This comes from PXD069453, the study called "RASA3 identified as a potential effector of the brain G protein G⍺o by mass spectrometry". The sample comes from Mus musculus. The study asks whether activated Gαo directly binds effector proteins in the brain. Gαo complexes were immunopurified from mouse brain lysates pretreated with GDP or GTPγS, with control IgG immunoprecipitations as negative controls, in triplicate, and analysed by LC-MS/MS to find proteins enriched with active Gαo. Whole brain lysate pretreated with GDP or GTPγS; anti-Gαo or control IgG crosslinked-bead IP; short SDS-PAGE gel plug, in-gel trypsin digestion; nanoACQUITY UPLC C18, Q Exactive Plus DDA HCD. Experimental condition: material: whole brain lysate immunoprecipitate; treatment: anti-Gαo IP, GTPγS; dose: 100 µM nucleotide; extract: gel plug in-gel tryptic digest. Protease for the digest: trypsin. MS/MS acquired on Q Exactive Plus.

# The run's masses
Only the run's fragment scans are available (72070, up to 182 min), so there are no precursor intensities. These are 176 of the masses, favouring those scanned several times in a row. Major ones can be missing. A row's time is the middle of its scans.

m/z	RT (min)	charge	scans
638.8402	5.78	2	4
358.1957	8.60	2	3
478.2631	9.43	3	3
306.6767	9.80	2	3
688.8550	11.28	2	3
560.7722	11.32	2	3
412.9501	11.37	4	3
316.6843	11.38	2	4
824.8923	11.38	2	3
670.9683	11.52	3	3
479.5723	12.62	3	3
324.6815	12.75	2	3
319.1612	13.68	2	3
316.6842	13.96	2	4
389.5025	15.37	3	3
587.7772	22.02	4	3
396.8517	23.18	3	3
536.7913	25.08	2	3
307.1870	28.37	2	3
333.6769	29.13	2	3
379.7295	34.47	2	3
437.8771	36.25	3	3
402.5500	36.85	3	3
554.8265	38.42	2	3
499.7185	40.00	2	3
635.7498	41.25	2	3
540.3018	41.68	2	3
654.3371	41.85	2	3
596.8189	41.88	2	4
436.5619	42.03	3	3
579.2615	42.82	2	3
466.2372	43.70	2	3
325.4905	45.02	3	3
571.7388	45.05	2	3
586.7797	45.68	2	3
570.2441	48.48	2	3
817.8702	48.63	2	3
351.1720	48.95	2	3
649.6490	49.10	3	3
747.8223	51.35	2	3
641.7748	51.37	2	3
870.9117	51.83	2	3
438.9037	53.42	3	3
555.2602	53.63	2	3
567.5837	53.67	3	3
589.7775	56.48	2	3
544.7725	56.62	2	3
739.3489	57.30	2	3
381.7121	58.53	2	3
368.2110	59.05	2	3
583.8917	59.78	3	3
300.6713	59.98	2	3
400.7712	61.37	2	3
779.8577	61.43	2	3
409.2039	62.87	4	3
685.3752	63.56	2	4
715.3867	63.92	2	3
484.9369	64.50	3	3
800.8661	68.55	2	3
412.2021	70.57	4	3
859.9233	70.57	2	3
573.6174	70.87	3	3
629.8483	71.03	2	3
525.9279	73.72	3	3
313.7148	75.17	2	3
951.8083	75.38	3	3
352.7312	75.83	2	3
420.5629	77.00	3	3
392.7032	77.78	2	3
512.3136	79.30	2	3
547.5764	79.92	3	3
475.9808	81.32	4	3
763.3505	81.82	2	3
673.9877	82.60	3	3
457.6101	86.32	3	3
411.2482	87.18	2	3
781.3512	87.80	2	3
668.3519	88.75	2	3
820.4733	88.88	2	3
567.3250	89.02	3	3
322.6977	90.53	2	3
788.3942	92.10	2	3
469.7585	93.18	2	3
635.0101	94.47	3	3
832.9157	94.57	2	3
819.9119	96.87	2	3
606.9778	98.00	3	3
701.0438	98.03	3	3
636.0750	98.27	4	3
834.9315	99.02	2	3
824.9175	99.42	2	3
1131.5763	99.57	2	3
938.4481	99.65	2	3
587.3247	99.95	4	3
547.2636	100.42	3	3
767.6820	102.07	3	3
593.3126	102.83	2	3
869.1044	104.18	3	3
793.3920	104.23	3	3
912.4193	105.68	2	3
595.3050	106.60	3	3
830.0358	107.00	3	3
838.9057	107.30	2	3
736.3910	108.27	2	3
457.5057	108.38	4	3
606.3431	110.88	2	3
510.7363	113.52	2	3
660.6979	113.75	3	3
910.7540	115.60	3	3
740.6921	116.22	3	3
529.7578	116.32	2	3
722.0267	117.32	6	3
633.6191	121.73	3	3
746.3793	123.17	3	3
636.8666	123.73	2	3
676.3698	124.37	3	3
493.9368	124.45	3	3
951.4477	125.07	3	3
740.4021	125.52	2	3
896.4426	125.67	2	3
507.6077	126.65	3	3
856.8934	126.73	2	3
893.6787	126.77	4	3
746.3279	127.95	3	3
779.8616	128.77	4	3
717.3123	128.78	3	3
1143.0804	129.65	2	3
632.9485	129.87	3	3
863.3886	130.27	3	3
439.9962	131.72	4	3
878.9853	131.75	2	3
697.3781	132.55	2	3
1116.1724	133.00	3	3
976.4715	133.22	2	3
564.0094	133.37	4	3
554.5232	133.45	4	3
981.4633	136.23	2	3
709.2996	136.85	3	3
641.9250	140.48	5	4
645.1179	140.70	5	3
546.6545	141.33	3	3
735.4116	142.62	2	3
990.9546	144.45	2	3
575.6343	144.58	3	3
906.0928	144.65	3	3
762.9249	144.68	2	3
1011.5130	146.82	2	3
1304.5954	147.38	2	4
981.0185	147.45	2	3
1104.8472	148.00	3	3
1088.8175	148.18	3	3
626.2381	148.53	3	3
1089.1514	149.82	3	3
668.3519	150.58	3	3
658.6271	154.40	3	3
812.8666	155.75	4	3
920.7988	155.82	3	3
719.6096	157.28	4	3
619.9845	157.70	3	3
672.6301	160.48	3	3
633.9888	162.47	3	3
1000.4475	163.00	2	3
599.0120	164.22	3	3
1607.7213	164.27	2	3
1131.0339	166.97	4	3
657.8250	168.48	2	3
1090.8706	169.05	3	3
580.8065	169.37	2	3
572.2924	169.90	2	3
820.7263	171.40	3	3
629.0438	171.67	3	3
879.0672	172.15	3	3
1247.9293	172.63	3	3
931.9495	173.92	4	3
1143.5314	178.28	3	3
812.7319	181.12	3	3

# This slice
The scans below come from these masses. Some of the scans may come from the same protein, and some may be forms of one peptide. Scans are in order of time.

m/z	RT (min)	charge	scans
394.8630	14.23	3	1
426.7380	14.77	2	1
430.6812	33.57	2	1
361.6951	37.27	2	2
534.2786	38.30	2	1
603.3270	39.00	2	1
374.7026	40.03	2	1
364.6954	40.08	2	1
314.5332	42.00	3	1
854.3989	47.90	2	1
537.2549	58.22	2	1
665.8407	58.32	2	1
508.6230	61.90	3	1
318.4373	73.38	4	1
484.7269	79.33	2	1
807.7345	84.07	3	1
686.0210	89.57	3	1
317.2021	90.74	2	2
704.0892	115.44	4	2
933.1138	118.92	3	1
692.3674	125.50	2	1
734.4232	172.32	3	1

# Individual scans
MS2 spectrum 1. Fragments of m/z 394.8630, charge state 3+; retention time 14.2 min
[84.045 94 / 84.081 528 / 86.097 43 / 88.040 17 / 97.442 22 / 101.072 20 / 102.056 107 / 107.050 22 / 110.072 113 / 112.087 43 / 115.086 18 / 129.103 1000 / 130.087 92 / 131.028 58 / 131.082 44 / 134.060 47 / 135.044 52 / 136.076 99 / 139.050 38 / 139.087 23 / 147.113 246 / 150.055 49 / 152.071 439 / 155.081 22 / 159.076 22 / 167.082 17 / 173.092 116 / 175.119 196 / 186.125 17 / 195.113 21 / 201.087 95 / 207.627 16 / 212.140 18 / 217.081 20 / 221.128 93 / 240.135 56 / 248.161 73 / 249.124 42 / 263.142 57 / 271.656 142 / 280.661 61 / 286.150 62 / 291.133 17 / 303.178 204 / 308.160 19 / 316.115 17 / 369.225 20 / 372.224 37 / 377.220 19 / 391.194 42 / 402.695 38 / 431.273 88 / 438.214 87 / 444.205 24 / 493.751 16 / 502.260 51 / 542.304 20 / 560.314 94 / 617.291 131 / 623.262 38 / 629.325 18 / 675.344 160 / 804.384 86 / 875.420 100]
Rank 1: KYSEQGDSLR - high, 90%
From: Predicted gene, EG667693 (Spata31e4, B7ZWJ3)
Annotation: 84.08: imm(K-17) | 175.12: y1 | 675.34: y6 | 102.06: imm(E) | 136.08: imm(Y) | 84.05: imm(E-18) | 804.38: y7 | 112.09: imm(R-17) | 86.10: imm(L/I) | 402.70: y7^2 | 101.07: imm(Q) | 88.04: imm(D)

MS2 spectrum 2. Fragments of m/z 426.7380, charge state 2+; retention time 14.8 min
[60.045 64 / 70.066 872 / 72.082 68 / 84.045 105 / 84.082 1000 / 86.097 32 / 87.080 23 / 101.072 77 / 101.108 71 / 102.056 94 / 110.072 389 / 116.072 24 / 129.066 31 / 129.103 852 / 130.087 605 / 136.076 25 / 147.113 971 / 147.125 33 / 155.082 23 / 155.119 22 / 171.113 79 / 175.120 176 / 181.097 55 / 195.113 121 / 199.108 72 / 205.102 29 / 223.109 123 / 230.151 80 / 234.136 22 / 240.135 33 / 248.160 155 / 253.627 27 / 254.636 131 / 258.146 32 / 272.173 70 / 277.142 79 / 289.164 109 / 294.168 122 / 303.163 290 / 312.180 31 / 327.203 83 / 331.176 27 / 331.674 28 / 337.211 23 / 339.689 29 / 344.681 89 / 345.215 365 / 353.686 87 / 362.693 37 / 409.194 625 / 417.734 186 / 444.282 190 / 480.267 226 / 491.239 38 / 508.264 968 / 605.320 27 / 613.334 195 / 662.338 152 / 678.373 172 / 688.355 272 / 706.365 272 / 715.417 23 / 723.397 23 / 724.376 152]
Rank 1: HRDVPTK - very high, 99%
From: Phytanoyl-CoA hydroxylase-interacting protein (Phyhip, Q8K0S0)
Annotation: 84.08: imm(K-17) | 147.11: y1 | 508.26: b4 | 70.07: imm(P) | 129.10: y1-18 | 409.19: b3 | 130.09: y1-17 | 110.07: imm(H) | 345.22: y3 | 303.16: b5^2 | 706.37: b6 | 688.36: b6-18 | 480.27: a4 | 444.28: y4 | 417.73: p-18^2 | 678.37: a6 | 248.16: y2 | 254.64: b4^2 | 294.17: b2 | 344.68: b6-18^2 | 353.69: b6^2 | 327.20: y3-18 | 230.15: y2-18 | 171.11: PT-28 internal | 277.14: b2-17 | 199.11: PT internal | 101.11: imm(K) | 72.08: imm(V) | 181.10: PT-18 internal | 491.24: b4-17 | 605.32: b5 | 715.42: y6

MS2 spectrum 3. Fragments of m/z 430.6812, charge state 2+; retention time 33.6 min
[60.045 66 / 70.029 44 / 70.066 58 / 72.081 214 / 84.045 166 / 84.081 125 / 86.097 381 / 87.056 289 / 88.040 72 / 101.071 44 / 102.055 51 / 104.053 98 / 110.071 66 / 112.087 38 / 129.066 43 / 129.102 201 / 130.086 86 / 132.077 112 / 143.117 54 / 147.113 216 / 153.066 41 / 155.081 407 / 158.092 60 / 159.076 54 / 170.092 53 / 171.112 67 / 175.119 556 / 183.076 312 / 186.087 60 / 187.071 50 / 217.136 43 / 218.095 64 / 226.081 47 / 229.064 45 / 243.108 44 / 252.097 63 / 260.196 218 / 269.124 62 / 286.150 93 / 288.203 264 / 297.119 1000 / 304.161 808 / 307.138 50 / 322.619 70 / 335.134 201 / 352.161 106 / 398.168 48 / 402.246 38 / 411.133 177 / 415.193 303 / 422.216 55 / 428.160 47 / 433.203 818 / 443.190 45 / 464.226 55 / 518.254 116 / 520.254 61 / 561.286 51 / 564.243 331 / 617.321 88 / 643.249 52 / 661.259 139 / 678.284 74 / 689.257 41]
Rank 1: [Gln->pyro-Glu]-QANMEER - very high, 99%
From: Gelsolin (Gsn, P13020)
Annotation: 297.12: b3 | 433.20: y3 | 304.16: y2 | 175.12: y1 | 155.08: a2 | 564.24: y4 | 183.08: b2 | 415.19: y3-18 | 87.06: imm(N) | 411.13: b4-17 | 84.05: a1 | 661.26: y5-17 | 104.05: imm(M) | 286.15: y2-18 | 678.28: y5 | 269.12: a3 | 158.09: y1-17 | 186.09: AN internal | 102.06: imm(E) | 428.16: b4 | 101.07: imm(Q) | 112.09: imm(R-17)

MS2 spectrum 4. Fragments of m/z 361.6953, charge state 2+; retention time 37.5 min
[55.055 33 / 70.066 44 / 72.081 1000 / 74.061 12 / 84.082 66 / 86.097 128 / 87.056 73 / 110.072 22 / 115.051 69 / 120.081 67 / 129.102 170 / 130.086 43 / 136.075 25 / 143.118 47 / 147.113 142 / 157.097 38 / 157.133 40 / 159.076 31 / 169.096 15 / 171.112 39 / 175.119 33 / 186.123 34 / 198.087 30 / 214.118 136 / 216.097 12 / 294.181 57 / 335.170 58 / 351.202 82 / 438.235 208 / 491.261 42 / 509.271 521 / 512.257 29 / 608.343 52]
Rank 1: GGVASGFK - very high, 99%
From: Gelsolin (Gsn, P13020)
Annotation: 72.08: imm(V) | 509.27: y5 | 438.24: y4 | 129.10: y1-18 | 147.11: y1 | 214.12: b3 | 351.20: y3 | 87.06: a2 | 115.05: b2 | 120.08: imm(F) | 84.08: imm(K-17) | 294.18: y2 | 608.34: y6 | 143.12: VA-28 internal | 130.09: y1-17 | 491.26: y5-18 | 171.11: VA internal | 157.10: GV internal | 186.12: a3 | 159.08: AS internal | 198.09: ASG-18 internal | 216.10: ASG internal

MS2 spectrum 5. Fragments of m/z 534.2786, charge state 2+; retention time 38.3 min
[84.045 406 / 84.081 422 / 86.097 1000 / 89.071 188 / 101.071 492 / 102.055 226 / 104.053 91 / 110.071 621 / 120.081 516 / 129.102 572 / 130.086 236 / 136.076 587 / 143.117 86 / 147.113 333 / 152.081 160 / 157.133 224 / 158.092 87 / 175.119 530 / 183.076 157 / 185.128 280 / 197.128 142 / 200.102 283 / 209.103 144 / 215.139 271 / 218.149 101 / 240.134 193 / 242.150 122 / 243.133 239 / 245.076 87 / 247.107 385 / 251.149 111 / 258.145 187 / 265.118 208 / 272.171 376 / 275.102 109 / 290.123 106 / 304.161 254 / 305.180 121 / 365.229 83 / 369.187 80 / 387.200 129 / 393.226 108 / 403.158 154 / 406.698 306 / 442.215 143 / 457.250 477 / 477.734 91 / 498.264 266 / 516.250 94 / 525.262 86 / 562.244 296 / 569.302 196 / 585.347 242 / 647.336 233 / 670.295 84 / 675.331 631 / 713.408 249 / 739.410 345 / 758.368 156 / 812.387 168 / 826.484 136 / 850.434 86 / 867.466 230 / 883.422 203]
Rank 1: LAAHLEEER - very high, 99%
From: Cortactin-binding protein 2 (Cttnbp2, B9EJA2)
Annotation: 86.10: imm(L/I) | 675.33: y5 | 110.07: imm(H) | 175.12: y1 | 84.05: imm(E-18) | 406.70: y6^2 | 562.24: y4 | 185.13: b2 | 304.16: y2 | 102.06: imm(E) | 157.13: a2 | 883.42: y7 | 812.39: y6 | 442.22: y7^2 | 393.23: b4 | 477.73: y8^2 | 158.09: y1-17 | 365.23: a4

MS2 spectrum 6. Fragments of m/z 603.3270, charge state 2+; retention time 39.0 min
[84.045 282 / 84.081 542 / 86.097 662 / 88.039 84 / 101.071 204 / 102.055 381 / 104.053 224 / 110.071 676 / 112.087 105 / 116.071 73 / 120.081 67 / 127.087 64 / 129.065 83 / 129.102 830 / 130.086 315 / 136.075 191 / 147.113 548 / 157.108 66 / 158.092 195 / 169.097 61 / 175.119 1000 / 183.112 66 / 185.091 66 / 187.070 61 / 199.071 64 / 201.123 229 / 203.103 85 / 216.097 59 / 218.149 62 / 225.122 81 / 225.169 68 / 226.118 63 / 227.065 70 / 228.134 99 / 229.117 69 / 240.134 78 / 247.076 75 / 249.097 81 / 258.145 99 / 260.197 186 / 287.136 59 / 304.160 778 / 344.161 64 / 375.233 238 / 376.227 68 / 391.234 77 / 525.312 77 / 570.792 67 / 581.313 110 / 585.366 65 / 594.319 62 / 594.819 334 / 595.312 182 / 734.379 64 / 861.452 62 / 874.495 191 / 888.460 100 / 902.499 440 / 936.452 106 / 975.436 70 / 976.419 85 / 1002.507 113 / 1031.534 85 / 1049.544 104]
Rank 1: RITTLTSEER - very high, 99%
From: Actin-associated protein FAM107A (Fam107a, Q78TU8)
Annotation: 175.12: y1 | 304.16: y2 | 86.10: imm(L/I) | 902.50: b8 | 102.06: imm(E) | 594.82: p-17^2 | 84.05: imm(E-18) | 158.09: y1-17 | 874.50: a8 | 936.45: y8 | 112.09: imm(R-17) | 1049.54: y9 | 1031.53: b9 | 157.11: y1-18 | 585.37: b5 | 734.38: y6 | 594.32: p-18^2 | 287.14: y2-17

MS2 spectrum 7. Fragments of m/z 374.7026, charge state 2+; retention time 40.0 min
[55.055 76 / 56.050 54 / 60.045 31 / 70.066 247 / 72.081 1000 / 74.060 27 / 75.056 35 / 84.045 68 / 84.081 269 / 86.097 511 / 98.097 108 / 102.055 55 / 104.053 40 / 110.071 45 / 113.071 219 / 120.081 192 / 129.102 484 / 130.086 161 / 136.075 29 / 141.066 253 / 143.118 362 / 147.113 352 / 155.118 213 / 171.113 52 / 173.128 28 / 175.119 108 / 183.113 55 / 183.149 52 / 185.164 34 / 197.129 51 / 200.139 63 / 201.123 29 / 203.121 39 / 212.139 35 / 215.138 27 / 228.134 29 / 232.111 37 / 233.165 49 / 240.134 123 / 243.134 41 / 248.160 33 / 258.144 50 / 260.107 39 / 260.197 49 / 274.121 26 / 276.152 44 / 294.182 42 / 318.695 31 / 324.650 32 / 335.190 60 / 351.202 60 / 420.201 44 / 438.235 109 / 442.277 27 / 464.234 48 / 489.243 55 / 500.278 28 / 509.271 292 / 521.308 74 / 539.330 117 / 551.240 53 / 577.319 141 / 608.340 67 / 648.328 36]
Compared with scan 4, this peptide measures about 26.01 Da heavier. Shared peaks include scan 4's y1, y2, y3, y4, y5 and y6. Moved by the same mass: that scan's b2 to 141.07, b3 to 240.13.
Rank 1: [Delta:H(2)C(2)]-GGVASGFK - high, 85%
From: Gelsolin (Gsn, P13020)
Annotation: 72.08: imm(V) | 129.10: y1-18 | 143.12: VA-28 internal | 147.11: y1 | 509.27: y5 | 84.08: imm(K-17) | 141.07: b2 | 113.07: a2 | 120.08: imm(F) | 130.09: y1-17 | 240.13: b3 | 438.24: y4 | 84.05: b1 | 608.34: y6 | 351.20: y3 | 56.05: a1 | 171.11: VA internal | 258.14: VAS internal | 294.18: y2 | 212.14: a3 | 60.05: imm(S) | 228.13: GVA internal

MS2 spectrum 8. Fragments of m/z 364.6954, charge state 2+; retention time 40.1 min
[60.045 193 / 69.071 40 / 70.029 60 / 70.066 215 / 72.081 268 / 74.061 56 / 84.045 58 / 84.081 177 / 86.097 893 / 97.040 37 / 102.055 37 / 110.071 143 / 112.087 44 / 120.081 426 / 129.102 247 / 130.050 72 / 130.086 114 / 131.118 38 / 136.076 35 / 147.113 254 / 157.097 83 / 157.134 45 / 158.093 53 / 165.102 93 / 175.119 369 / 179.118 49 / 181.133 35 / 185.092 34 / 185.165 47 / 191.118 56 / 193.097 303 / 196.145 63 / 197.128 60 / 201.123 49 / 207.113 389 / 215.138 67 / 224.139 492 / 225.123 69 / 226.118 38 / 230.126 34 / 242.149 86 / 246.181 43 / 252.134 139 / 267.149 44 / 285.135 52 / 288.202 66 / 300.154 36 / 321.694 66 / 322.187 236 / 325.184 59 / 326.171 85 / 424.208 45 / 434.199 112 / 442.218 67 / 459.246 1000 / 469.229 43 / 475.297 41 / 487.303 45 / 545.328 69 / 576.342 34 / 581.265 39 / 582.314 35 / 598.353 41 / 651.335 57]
Rank 1: unassigned

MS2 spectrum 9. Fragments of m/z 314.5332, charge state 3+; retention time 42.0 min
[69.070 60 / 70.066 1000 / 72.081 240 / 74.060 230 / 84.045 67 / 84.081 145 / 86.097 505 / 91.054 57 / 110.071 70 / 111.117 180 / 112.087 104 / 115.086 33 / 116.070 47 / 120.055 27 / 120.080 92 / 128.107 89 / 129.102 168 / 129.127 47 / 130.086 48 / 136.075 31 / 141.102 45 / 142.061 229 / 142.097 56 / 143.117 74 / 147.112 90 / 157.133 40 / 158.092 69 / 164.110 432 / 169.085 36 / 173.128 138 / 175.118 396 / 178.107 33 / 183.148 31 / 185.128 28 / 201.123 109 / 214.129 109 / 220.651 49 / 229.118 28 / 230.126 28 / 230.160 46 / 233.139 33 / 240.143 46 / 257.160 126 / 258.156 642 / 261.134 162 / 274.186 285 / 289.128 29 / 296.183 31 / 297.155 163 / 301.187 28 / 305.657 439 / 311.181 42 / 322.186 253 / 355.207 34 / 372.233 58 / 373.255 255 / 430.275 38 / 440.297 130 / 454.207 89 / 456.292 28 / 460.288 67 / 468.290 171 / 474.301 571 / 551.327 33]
Rank 1: RTPITVVR - very high, 99%
From: Gelsolin (Gsn, P13020)
Annotation: 70.07: imm(P) | 258.16: b2 | 474.30: y4 | 86.10: imm(L/I) | 175.12: y1 | 274.19: y2 | 373.26: y3 | 72.08: imm(V) | 74.06: imm(T) | 468.29: b4 | 173.13: TV-28 internal | 440.30: a4 | 257.16: y2-17 | 201.12: TV internal | 112.09: imm(R-17) | 158.09: y1-17 | 230.16: a2 | 240.14: b2-18 | 355.21: b3 | 551.33: b5-18 | 178.11: b3^2 | 456.29: y4-18

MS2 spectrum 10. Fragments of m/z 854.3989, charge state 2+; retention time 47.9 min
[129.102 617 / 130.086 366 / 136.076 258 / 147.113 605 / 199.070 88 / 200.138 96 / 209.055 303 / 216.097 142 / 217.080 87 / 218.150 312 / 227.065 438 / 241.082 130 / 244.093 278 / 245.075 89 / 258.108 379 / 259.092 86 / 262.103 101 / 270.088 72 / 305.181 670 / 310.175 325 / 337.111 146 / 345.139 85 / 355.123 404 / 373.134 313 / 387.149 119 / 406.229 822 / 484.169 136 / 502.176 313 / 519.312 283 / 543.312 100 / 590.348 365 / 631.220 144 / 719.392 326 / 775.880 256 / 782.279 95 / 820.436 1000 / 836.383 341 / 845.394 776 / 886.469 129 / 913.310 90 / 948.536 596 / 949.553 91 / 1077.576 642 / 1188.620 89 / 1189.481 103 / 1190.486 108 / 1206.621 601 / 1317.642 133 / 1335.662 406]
Rank 1: [Acetyl]-DSQEEEKTEALTSAK - high, 90%
From: Gelsolin (Gsn, P13020)
Annotation: 820.44: y8 | 406.23: y4 | 845.39: p-18^2 | 305.18: y3 | 1077.58: y10 | 129.10: y1-18 | 147.11: y1 | 1206.62: y11 | 948.54: y9 | 227.07: b2-18 | 1335.66: y12 | 355.12: b3-18 | 258.11: QE internal | 130.09: y1-17 | 590.35: y6 | 719.39: y7 | 502.18: b4 | 373.13: b3 | 218.15: y2 | 519.31: y5 | 775.88: y14^2 | 631.22: b5 | 216.10: SQ internal | 484.17: b4-18 | 1317.64: y12-18 | 241.08: EE-18 internal | 387.15: QEE internal | 1190.49: b10 M+1 | 1189.48: b10 | 200.14: y2-18 | 245.08: b2 | 1188.62: y11-18 | 217.08: a2 | 259.09: EE internal | 345.14: a3

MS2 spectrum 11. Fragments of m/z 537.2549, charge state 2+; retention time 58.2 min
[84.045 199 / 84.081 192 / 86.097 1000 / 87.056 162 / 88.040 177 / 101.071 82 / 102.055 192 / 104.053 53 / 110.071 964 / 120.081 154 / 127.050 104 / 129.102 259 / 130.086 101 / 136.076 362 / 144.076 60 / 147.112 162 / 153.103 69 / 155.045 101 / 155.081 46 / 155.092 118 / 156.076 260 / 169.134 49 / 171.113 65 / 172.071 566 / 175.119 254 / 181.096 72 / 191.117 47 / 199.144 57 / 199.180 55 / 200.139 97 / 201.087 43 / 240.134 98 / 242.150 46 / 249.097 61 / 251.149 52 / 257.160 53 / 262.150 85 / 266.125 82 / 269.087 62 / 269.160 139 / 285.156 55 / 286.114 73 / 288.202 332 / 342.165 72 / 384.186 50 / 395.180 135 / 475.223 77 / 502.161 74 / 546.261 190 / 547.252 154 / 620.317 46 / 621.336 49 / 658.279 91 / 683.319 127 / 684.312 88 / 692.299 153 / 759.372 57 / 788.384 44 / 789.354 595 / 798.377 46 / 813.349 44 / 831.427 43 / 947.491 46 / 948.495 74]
Rank 1: GNLPC[Carbamidomethyl]EDLR - very high, 99%
From: Connector enhancer of kinase suppressor of ras 2 (Cnksr2, Q80YA9)
Annotation: 86.10: imm(L/I) | 789.35: y6 | 172.07: b2 | 288.20: y2 | 175.12: y1 | 84.05: imm(E-18) | 102.06: imm(E) | 88.04: imm(D) | 87.06: imm(N) | 692.30: y5 | 395.18: y6^2 | 155.05: b2-17 | 502.16: PC[Carbamidomethyl]ED internal | 144.08: a2 | 285.16: b3 | 257.16: a3

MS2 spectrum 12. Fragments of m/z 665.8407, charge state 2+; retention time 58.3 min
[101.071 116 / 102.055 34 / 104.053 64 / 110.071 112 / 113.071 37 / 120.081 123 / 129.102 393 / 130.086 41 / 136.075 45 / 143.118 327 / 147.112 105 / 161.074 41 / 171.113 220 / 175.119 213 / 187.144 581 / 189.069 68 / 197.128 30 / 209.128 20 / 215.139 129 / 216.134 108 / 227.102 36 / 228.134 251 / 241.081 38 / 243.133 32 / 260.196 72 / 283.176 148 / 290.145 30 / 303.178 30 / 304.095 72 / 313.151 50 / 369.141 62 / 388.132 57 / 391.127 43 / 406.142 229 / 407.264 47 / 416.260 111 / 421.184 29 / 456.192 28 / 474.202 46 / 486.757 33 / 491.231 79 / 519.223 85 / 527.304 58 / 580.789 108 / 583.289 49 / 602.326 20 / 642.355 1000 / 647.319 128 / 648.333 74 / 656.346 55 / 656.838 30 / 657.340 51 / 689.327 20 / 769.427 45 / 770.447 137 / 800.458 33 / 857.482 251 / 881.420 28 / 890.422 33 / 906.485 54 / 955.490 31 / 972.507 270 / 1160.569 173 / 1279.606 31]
Rank 1: GLGMDSKPELQR - very high, 99%
From: Actin-associated protein FAM107A (Fam107a, Q78TU8)
Annotation: 642.36: y5 | 143.12: a2 | 972.51: y8 | 857.48: y7 | 228.13: b3 | 171.11: b2 | 175.12: y1 | 1160.57: y10 | 770.45: y6 | 215.14: EL-28 internal | 101.07: imm(Q) | 416.26: y3 | 216.13: SK internal | 580.79: y10^2 | 304.10: GMD internal | 189.07: GM internal | 104.05: imm(M) | 474.20: b5 | 391.13: GMDS internal | 161.07: GM-28 internal | 227.10: PE internal | 102.06: imm(E) | 486.76: y8^2 | 243.13: EL internal | 955.49: y8-17 | 303.18: y2 | 656.84: p-18^2 | 456.19: b5-18 | 689.33: b7

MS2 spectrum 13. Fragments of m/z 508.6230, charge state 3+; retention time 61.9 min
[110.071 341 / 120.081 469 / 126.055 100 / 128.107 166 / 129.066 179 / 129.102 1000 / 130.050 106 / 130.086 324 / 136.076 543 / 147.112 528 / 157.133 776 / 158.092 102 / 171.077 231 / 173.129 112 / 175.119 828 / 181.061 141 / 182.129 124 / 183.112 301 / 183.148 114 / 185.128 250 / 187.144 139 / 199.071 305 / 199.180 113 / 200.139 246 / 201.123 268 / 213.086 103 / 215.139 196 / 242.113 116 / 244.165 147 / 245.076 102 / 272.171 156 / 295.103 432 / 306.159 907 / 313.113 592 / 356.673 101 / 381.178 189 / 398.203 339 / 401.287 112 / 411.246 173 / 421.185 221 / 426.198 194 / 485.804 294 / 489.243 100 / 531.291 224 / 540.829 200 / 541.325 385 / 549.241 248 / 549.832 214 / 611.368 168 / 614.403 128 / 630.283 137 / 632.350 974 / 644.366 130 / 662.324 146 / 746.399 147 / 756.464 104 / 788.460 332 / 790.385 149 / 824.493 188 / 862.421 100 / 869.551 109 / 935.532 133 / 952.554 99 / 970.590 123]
Rank 1: [Gln->pyro-Glu]-QSNIQTLDRPIKK - very high, 99%
From: BTB/POZ domain-containing protein KCTD16 (Kctd16, Q5DTY9)
Annotation: 129.10: y1-18 | 313.11: b3 | 147.11: y1 | 295.10: b3-18 | 541.33: y9-17^2 | 398.20: a4 | 130.09: y1-17 | 199.07: b2 | 485.80: y8^2 | 171.08: a2 | 549.83: y9^2 | 540.83: y9-18^2 | 426.20: b4 | 181.06: b2-18 | 869.55: y7 | 756.46: y6

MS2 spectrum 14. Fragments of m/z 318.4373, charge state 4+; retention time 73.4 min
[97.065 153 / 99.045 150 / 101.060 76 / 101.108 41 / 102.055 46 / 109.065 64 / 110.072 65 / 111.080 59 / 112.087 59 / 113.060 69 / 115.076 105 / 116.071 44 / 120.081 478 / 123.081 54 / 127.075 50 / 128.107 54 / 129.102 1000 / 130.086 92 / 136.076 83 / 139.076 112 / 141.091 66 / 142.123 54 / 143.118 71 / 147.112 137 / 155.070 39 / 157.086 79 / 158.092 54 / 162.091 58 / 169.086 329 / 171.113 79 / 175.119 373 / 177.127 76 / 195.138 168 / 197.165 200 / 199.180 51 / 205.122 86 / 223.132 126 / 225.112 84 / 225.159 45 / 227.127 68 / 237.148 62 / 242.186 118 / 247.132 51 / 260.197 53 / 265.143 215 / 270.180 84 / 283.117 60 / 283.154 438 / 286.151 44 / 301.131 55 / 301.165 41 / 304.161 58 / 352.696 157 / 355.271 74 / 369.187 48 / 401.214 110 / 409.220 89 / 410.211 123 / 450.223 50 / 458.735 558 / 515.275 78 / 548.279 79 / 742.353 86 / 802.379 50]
Rank 1: IKIPDRFPER - very high, 99%
From: BTB/POZ domain-containing protein KCTD16 (Kctd16, Q5DTY9)
Annotation: 458.74: y7^2 | 120.08: imm(F) | 175.12: y1 | 352.70: y5^2 | 410.21: y6^2 | 242.19: b2 | 401.21: y3 | 742.35: PDRFPE internal | 548.28: y4 | 515.28: y8^2 | 355.27: b3 | 112.09: imm(R-17) | 304.16: y2 | 158.09: y1-17 | 450.22: y7-17^2 | 802.38: y6-17 | 369.19: PDR internal | 102.06: imm(E) | 225.16: b2-17 | 286.15: y2-18 | 101.11: imm(K)

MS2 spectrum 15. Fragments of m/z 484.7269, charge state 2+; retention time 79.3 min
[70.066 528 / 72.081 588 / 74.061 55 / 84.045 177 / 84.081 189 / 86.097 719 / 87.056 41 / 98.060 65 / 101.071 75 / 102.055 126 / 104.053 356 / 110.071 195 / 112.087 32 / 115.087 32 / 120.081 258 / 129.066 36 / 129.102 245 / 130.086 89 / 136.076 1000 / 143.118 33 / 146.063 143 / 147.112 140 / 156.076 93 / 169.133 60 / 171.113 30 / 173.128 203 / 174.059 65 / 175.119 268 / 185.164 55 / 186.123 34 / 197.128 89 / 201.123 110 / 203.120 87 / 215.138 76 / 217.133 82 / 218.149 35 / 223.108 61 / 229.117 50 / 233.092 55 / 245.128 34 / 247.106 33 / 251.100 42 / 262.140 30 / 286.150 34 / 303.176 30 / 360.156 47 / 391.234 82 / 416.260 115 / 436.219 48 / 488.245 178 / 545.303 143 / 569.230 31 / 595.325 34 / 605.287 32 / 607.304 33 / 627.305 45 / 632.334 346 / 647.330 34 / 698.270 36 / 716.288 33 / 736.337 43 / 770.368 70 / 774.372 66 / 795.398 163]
Rank 1: [Acetyl]-MYSEIQR - very high, 99%
From: Actin-associated protein FAM107A (Fam107a, Q78TU8)
Annotation: 136.08: imm(Y) | 86.10: imm(L/I) | 104.05: imm(M) | 632.33: y5 | 175.12: y1 | 84.05: imm(E-18) | 795.40: y6 | 146.06: a1 | 545.30: y4 | 102.06: imm(E) | 416.26: y3 | 101.07: imm(Q) | 174.06: b1 | 223.11: YS-28 internal | 233.09: YS-18 internal | 251.10: YS internal | 286.15: y2-17 | 112.09: imm(R-17) | 303.18: y2

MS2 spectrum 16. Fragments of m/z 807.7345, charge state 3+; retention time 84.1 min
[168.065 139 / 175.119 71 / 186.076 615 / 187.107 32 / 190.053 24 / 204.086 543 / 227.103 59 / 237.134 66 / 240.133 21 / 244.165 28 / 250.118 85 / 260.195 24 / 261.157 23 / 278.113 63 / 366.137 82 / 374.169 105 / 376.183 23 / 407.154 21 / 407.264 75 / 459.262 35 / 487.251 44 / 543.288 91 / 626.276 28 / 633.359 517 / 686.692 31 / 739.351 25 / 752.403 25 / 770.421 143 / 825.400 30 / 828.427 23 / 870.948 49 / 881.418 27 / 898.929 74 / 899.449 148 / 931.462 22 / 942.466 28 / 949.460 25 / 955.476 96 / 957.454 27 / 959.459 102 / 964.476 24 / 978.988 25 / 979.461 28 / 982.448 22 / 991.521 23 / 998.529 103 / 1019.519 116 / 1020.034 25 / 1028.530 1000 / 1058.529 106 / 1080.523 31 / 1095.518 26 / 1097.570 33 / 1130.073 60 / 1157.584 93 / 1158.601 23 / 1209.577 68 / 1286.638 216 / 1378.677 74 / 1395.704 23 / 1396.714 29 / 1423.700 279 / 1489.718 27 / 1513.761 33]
Rank 1: VSEARPSTMVVEHPEFLK plus O-linked sugar of composition HexNAc1Hex1 (+365.132 Da), site not determined - high, 90%
From: Gelsolin (Gsn, P13020)
Annotation: 1028.53: Y0^2 | 186.08: HexNAc-H2O oxonium | 204.09: HexNAc oxonium | 633.36: y5 | 1423.70: b13 | 1286.64: b12 | 899.45: y7 | 770.42: y6 | 168.07: HexNAc-2H2O oxonium | 1058.53: b10 | 374.17: PEF internal | 998.53: y8 | 959.46: b9 | 955.48: b17^2 | 1157.58: b11 | 543.29: b5 | 366.14: HexHexNAc oxonium | 407.26: y3 | 898.93: b16^2 | 1130.07: Y1^2 | 227.10: PE internal | 870.95: y15^2 | 487.25: PEFL internal | 1513.76: y13 | 187.11: b2 | 825.40: b15^2 | 1396.71: a13 M+1 | 752.40: y6-18 | 978.99: y17^2 | 260.20: y2 | 828.43: b8 | 261.16: FL internal | 1395.70: a13 | 931.46: a9

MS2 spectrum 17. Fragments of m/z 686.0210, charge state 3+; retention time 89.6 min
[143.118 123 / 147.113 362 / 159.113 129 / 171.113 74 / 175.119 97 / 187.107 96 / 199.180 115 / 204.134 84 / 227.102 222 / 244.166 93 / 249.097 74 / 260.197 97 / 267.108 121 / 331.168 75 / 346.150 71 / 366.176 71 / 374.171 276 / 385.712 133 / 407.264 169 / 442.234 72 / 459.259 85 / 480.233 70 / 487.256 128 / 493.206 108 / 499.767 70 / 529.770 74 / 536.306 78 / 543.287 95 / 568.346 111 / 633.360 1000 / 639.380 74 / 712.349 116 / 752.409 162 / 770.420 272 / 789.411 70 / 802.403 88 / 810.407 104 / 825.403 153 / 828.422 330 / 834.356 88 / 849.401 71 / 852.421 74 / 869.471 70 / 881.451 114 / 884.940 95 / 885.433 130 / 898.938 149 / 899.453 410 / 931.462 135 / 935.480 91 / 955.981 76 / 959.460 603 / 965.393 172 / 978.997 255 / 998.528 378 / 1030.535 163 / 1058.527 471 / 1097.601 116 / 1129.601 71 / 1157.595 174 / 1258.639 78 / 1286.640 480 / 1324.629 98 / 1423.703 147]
Rank 1: VSEARPSTMVVEHPEFLK - very high, 99%
From: Gelsolin (Gsn, P13020)
Annotation: 633.36: y5 | 959.46: b9 | 1286.64: b12 | 1058.53: b10 | 899.45: y7 | 998.53: y8 | 147.11: y1 | 828.42: b8 | 374.17: PEF internal | 770.42: y6 | 979.00: y17^2 | 227.10: PE internal | 1157.60: b11 | 407.26: y3 | 1030.54: a10 | 752.41: y6-18 | 825.40: b15^2 | 898.94: b16^2 | 1423.70: b13 | 931.46: a9 | 385.71: y6^2 | 159.11: a2 | 487.26: PEFL internal | 267.11: EH internal | 712.35: b13^2 | 1097.60: y9 | 881.45: y7-18 | 493.21: EHPE internal | 810.41: b8-18 | 260.20: y2 | 187.11: b2 | 543.29: b5 | 935.48: y16^2 | 204.13: y3^2 | 1258.64: a12 | 536.31: y4 | 529.77: b10^2 | 249.10: EH-18 internal | 366.18: VEH internal | 1129.60: a11 | 480.23: b9^2 | 499.77: y8^2

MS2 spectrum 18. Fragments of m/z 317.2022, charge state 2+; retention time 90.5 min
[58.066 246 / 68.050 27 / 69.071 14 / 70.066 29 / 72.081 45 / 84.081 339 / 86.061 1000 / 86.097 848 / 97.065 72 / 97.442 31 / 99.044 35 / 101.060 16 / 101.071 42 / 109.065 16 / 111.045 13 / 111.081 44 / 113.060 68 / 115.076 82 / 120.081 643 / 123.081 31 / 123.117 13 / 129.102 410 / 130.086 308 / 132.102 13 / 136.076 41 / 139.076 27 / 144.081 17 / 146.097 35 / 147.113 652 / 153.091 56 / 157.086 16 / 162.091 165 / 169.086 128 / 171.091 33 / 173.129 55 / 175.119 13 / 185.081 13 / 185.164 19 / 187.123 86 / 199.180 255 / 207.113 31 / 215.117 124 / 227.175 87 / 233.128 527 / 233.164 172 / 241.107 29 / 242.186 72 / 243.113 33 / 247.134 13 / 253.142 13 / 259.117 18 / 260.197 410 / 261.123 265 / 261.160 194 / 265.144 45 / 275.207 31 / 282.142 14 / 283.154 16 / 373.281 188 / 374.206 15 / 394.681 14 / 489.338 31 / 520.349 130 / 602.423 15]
Rank 1: not identified

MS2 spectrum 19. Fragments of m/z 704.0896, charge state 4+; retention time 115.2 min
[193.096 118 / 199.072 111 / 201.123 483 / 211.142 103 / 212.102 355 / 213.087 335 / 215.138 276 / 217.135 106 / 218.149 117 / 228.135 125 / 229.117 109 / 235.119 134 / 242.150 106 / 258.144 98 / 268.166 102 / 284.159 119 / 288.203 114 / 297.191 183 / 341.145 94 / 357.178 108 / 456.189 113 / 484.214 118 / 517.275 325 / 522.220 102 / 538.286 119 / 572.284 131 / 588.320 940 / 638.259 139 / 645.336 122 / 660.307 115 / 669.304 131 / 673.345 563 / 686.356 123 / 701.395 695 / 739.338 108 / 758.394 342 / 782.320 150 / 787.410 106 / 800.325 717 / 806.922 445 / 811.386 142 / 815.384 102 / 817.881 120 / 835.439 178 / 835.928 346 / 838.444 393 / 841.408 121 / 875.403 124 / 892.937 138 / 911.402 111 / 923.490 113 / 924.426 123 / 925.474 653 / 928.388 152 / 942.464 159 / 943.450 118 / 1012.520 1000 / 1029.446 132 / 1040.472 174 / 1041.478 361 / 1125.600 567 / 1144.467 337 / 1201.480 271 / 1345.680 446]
Rank 1: NW[Oxidation]RDPDQTDGPGLGYLSSHIANVER - moderate, 65%; alternatively NWRDP[Oxidation]DQTDGPGLGYLSSHIANVER - very low, 10%
Same sequence; the site is what is uncertain.
From: Gelsolin (Gsn, P13020), if the peptide is right
Annotation, taking the likeliest candidate: 1012.52: y9 | 588.32: y5 | 800.33: b6 | 701.40: y6 | 925.47: y8 | 1125.60: y10 | 673.35: y12^2 | 201.12: LS internal | 1345.68: y12 | 806.92: y15^2 | 838.44: y7 | 212.10: GPG internal | 758.39: y14^2 | 1144.47: b9 | 213.09: DP internal | 517.28: y4 | 1201.48: b10 | 835.44: y16^2 | 928.39: b7 | 782.32: b6-18 | 892.94: y17^2 | 1029.45: b8 | 228.14: GLG internal | 538.29: y15^3 | 484.21: RDPD internal | 456.19: b7-17^2 | 229.12: VE internal | 268.17: PGL internal | 341.15: PDQ internal

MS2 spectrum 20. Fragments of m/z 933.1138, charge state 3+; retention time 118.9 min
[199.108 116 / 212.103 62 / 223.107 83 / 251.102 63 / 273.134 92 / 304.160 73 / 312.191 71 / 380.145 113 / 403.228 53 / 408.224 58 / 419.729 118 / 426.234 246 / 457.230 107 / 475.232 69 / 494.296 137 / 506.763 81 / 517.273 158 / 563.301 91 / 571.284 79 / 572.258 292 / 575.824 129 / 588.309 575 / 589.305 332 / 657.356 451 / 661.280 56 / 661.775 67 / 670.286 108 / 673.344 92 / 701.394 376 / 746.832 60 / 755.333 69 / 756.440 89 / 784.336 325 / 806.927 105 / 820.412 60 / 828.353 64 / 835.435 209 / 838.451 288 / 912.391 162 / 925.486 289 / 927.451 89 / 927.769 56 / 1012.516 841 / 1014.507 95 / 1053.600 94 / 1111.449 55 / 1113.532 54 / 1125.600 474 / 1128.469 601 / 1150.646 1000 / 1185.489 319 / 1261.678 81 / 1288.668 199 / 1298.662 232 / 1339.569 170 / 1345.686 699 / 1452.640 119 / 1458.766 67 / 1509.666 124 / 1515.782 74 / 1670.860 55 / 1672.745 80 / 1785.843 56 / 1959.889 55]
Rank 1: NWRDPDQTDGPGLGYLSSHIANVER - very high, 99%
From: Gelsolin (Gsn, P13020)
Annotation: 1012.52: y9 | 1345.69: y12 | 1128.47: b9 | 588.31: y5 | 1125.60: y10 | 701.39: y6 | 784.34: b6 | 1185.49: b10 | 572.26: b4 | 925.49: y8 | 838.45: y7 | 835.44: y16^2 | 1288.67: y11 | 1339.57: b12 | 912.39: b7 | 517.27: y4 | 1509.67: b14 | 1452.64: b13 | 419.73: y7^2 | 670.29: b12^2 | 457.23: b3 | 806.93: y15^2 | 273.13: a2 | 673.34: y12^2 | 563.30: y10^2 | 506.76: y9^2 | 1672.75: b15 | 571.28: y5-17 | 1515.78: y14 | 304.16: y2 | 755.33: b14^2 | 661.78: b12-17^2 | 1458.77: y13 | 828.35: b15-17^2 | 212.10: GPG internal | 746.83: b14-17^2 | 661.28: b12-18^2 | 1959.89: b18 | 1111.45: b9-17 | 1113.53: y21^2 | 403.23: y3

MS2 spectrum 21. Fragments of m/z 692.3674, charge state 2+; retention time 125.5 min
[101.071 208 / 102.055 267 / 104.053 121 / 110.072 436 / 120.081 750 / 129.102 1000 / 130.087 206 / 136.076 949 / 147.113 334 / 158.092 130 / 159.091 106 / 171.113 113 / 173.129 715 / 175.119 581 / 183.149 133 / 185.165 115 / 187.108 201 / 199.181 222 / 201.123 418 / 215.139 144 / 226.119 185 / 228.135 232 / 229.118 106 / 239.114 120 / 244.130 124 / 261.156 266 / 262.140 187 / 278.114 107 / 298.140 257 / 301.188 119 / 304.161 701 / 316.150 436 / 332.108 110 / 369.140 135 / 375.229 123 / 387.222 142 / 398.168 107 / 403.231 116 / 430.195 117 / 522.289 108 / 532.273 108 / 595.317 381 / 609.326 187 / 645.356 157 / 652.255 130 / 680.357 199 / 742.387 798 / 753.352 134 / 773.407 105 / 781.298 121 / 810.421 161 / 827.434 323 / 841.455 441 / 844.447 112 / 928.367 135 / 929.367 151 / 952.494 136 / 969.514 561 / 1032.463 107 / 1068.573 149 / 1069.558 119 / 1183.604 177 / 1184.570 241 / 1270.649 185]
Rank 1: ISDVQVFGYSLR - very high, 99%
From: BMP/retinoic acid-inducible neural-specific protein 1 (Brinp1, Q920P3)
Annotation: 136.08: imm(Y) | 742.39: y6 | 120.08: imm(F) | 173.13: a2 | 175.12: y1 | 969.51: y8 | 841.46: y7 | 316.15: b3 | 201.12: b2 | 595.32: y5 | 298.14: b3-18 | 228.14: VQ internal | 101.07: imm(Q) | 1270.65: y11 | 1183.60: y10 | 1068.57: y9 | 952.49: y8-17 | 158.09: y1-17 | 375.23: y3 | 430.20: SDVQ internal
Further peaks fit a co-eluting peptide: THNSALEYNIFEGMEC[Carbamidomethyl]R (3+), giving 239.11: b2 | 652.26: y5 | 753.35: b7 | 781.30: y6 | 928.37: y7

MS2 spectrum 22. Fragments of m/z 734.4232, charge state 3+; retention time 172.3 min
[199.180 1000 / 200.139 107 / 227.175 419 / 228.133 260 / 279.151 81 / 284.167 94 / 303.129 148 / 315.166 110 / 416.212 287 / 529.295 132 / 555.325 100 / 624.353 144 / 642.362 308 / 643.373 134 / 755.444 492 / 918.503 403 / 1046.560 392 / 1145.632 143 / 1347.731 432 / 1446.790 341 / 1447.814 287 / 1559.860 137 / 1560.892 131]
Rank 1: LLTSNIIVTTVQYLSSALHK - very high, 99%
From: Dedicator of cytokinesis protein 3 (Dock3, Q8CIQ7)
Annotation: 199.18: a2 | 755.44: y7 | 1347.73: y12 | 227.18: b2 | 918.50: y8 | 1046.56: y9 | 1446.79: y13 | 642.36: y6 | 416.21: LTSN internal | 228.13: NI internal | 303.13: TSN internal | 624.35: y6-18 | 1145.63: y10 | 1559.86: y14 | 529.30: b5 | 315.17: SNI internal | 200.14: NI-28 internal | 555.33: y5 | 284.17: y2

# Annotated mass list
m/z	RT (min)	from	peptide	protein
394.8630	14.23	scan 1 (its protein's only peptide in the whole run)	KYSEQGDSLR	Spata31e4 (rests on one peptide)
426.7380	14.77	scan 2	HRDVPTK	Phyhip
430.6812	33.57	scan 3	[Gln->pyro-Glu]-QANMEER	Gsn
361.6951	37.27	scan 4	GGVASGFK	Gsn
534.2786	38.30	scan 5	LAAHLEEER	Cttnbp2
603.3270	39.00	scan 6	RITTLTSEER	Fam107a
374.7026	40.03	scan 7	[Delta:H(2)C(2)]-GGVASGFK	Gsn
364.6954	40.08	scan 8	not assigned	-
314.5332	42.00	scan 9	RTPITVVR	Gsn
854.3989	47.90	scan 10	[Acetyl]-DSQEEEKTEALTSAK	Gsn
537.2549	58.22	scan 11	GNLPC[Carbamidomethyl]EDLR	Cnksr2
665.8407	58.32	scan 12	GLGMDSKPELQR	Fam107a
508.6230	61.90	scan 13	[Gln->pyro-Glu]-QSNIQTLDRPIKK	Kctd16
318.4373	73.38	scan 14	IKIPDRFPER	Kctd16
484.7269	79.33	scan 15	[Acetyl]-MYSEIQR	Fam107a
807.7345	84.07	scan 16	VSEARPSTMVVEHPEFLK, carrying O-linked sugar of composition HexNAc1Hex1 (+365.132 Da) at an undetermined site	Gsn
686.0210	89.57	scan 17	VSEARPSTMVVEHPEFLK	Gsn
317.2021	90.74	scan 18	not assigned	-
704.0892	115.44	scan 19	NW[Oxidation]RDPDQTDGPGLGYLSSHIANVER (uncertain)	Gsn, if the peptide is right
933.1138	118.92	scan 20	NWRDPDQTDGPGLGYLSSHIANVER	Gsn
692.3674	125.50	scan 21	ISDVQVFGYSLR	Brinp1
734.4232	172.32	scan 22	LLTSNIIVTTVQYLSSALHK	Dock3

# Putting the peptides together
- Scans 3, 4, 7, 9, 10, 16, 17 and 20: 6 peptides of Gelsolin (Gsn, P13020). These scans cover residues 42-59, 168-175, 347-353, 393-417, 712-726 and 739-746 of its 780 residues. Scan 19 may belong here too.
- Scans 6, 12 and 15: 3 peptides of Actin-associated protein FAM107A (Fam107a, Q78TU8). These scans cover residues 1-7, 58-69 and 133-142 of its 144 residues.
- Scans 13 and 14: 2 peptides of BTB/POZ domain-containing protein KCTD16 (Kctd16, Q5DTY9). These scans cover residues 335-347 and 404-413 of its 427 residues.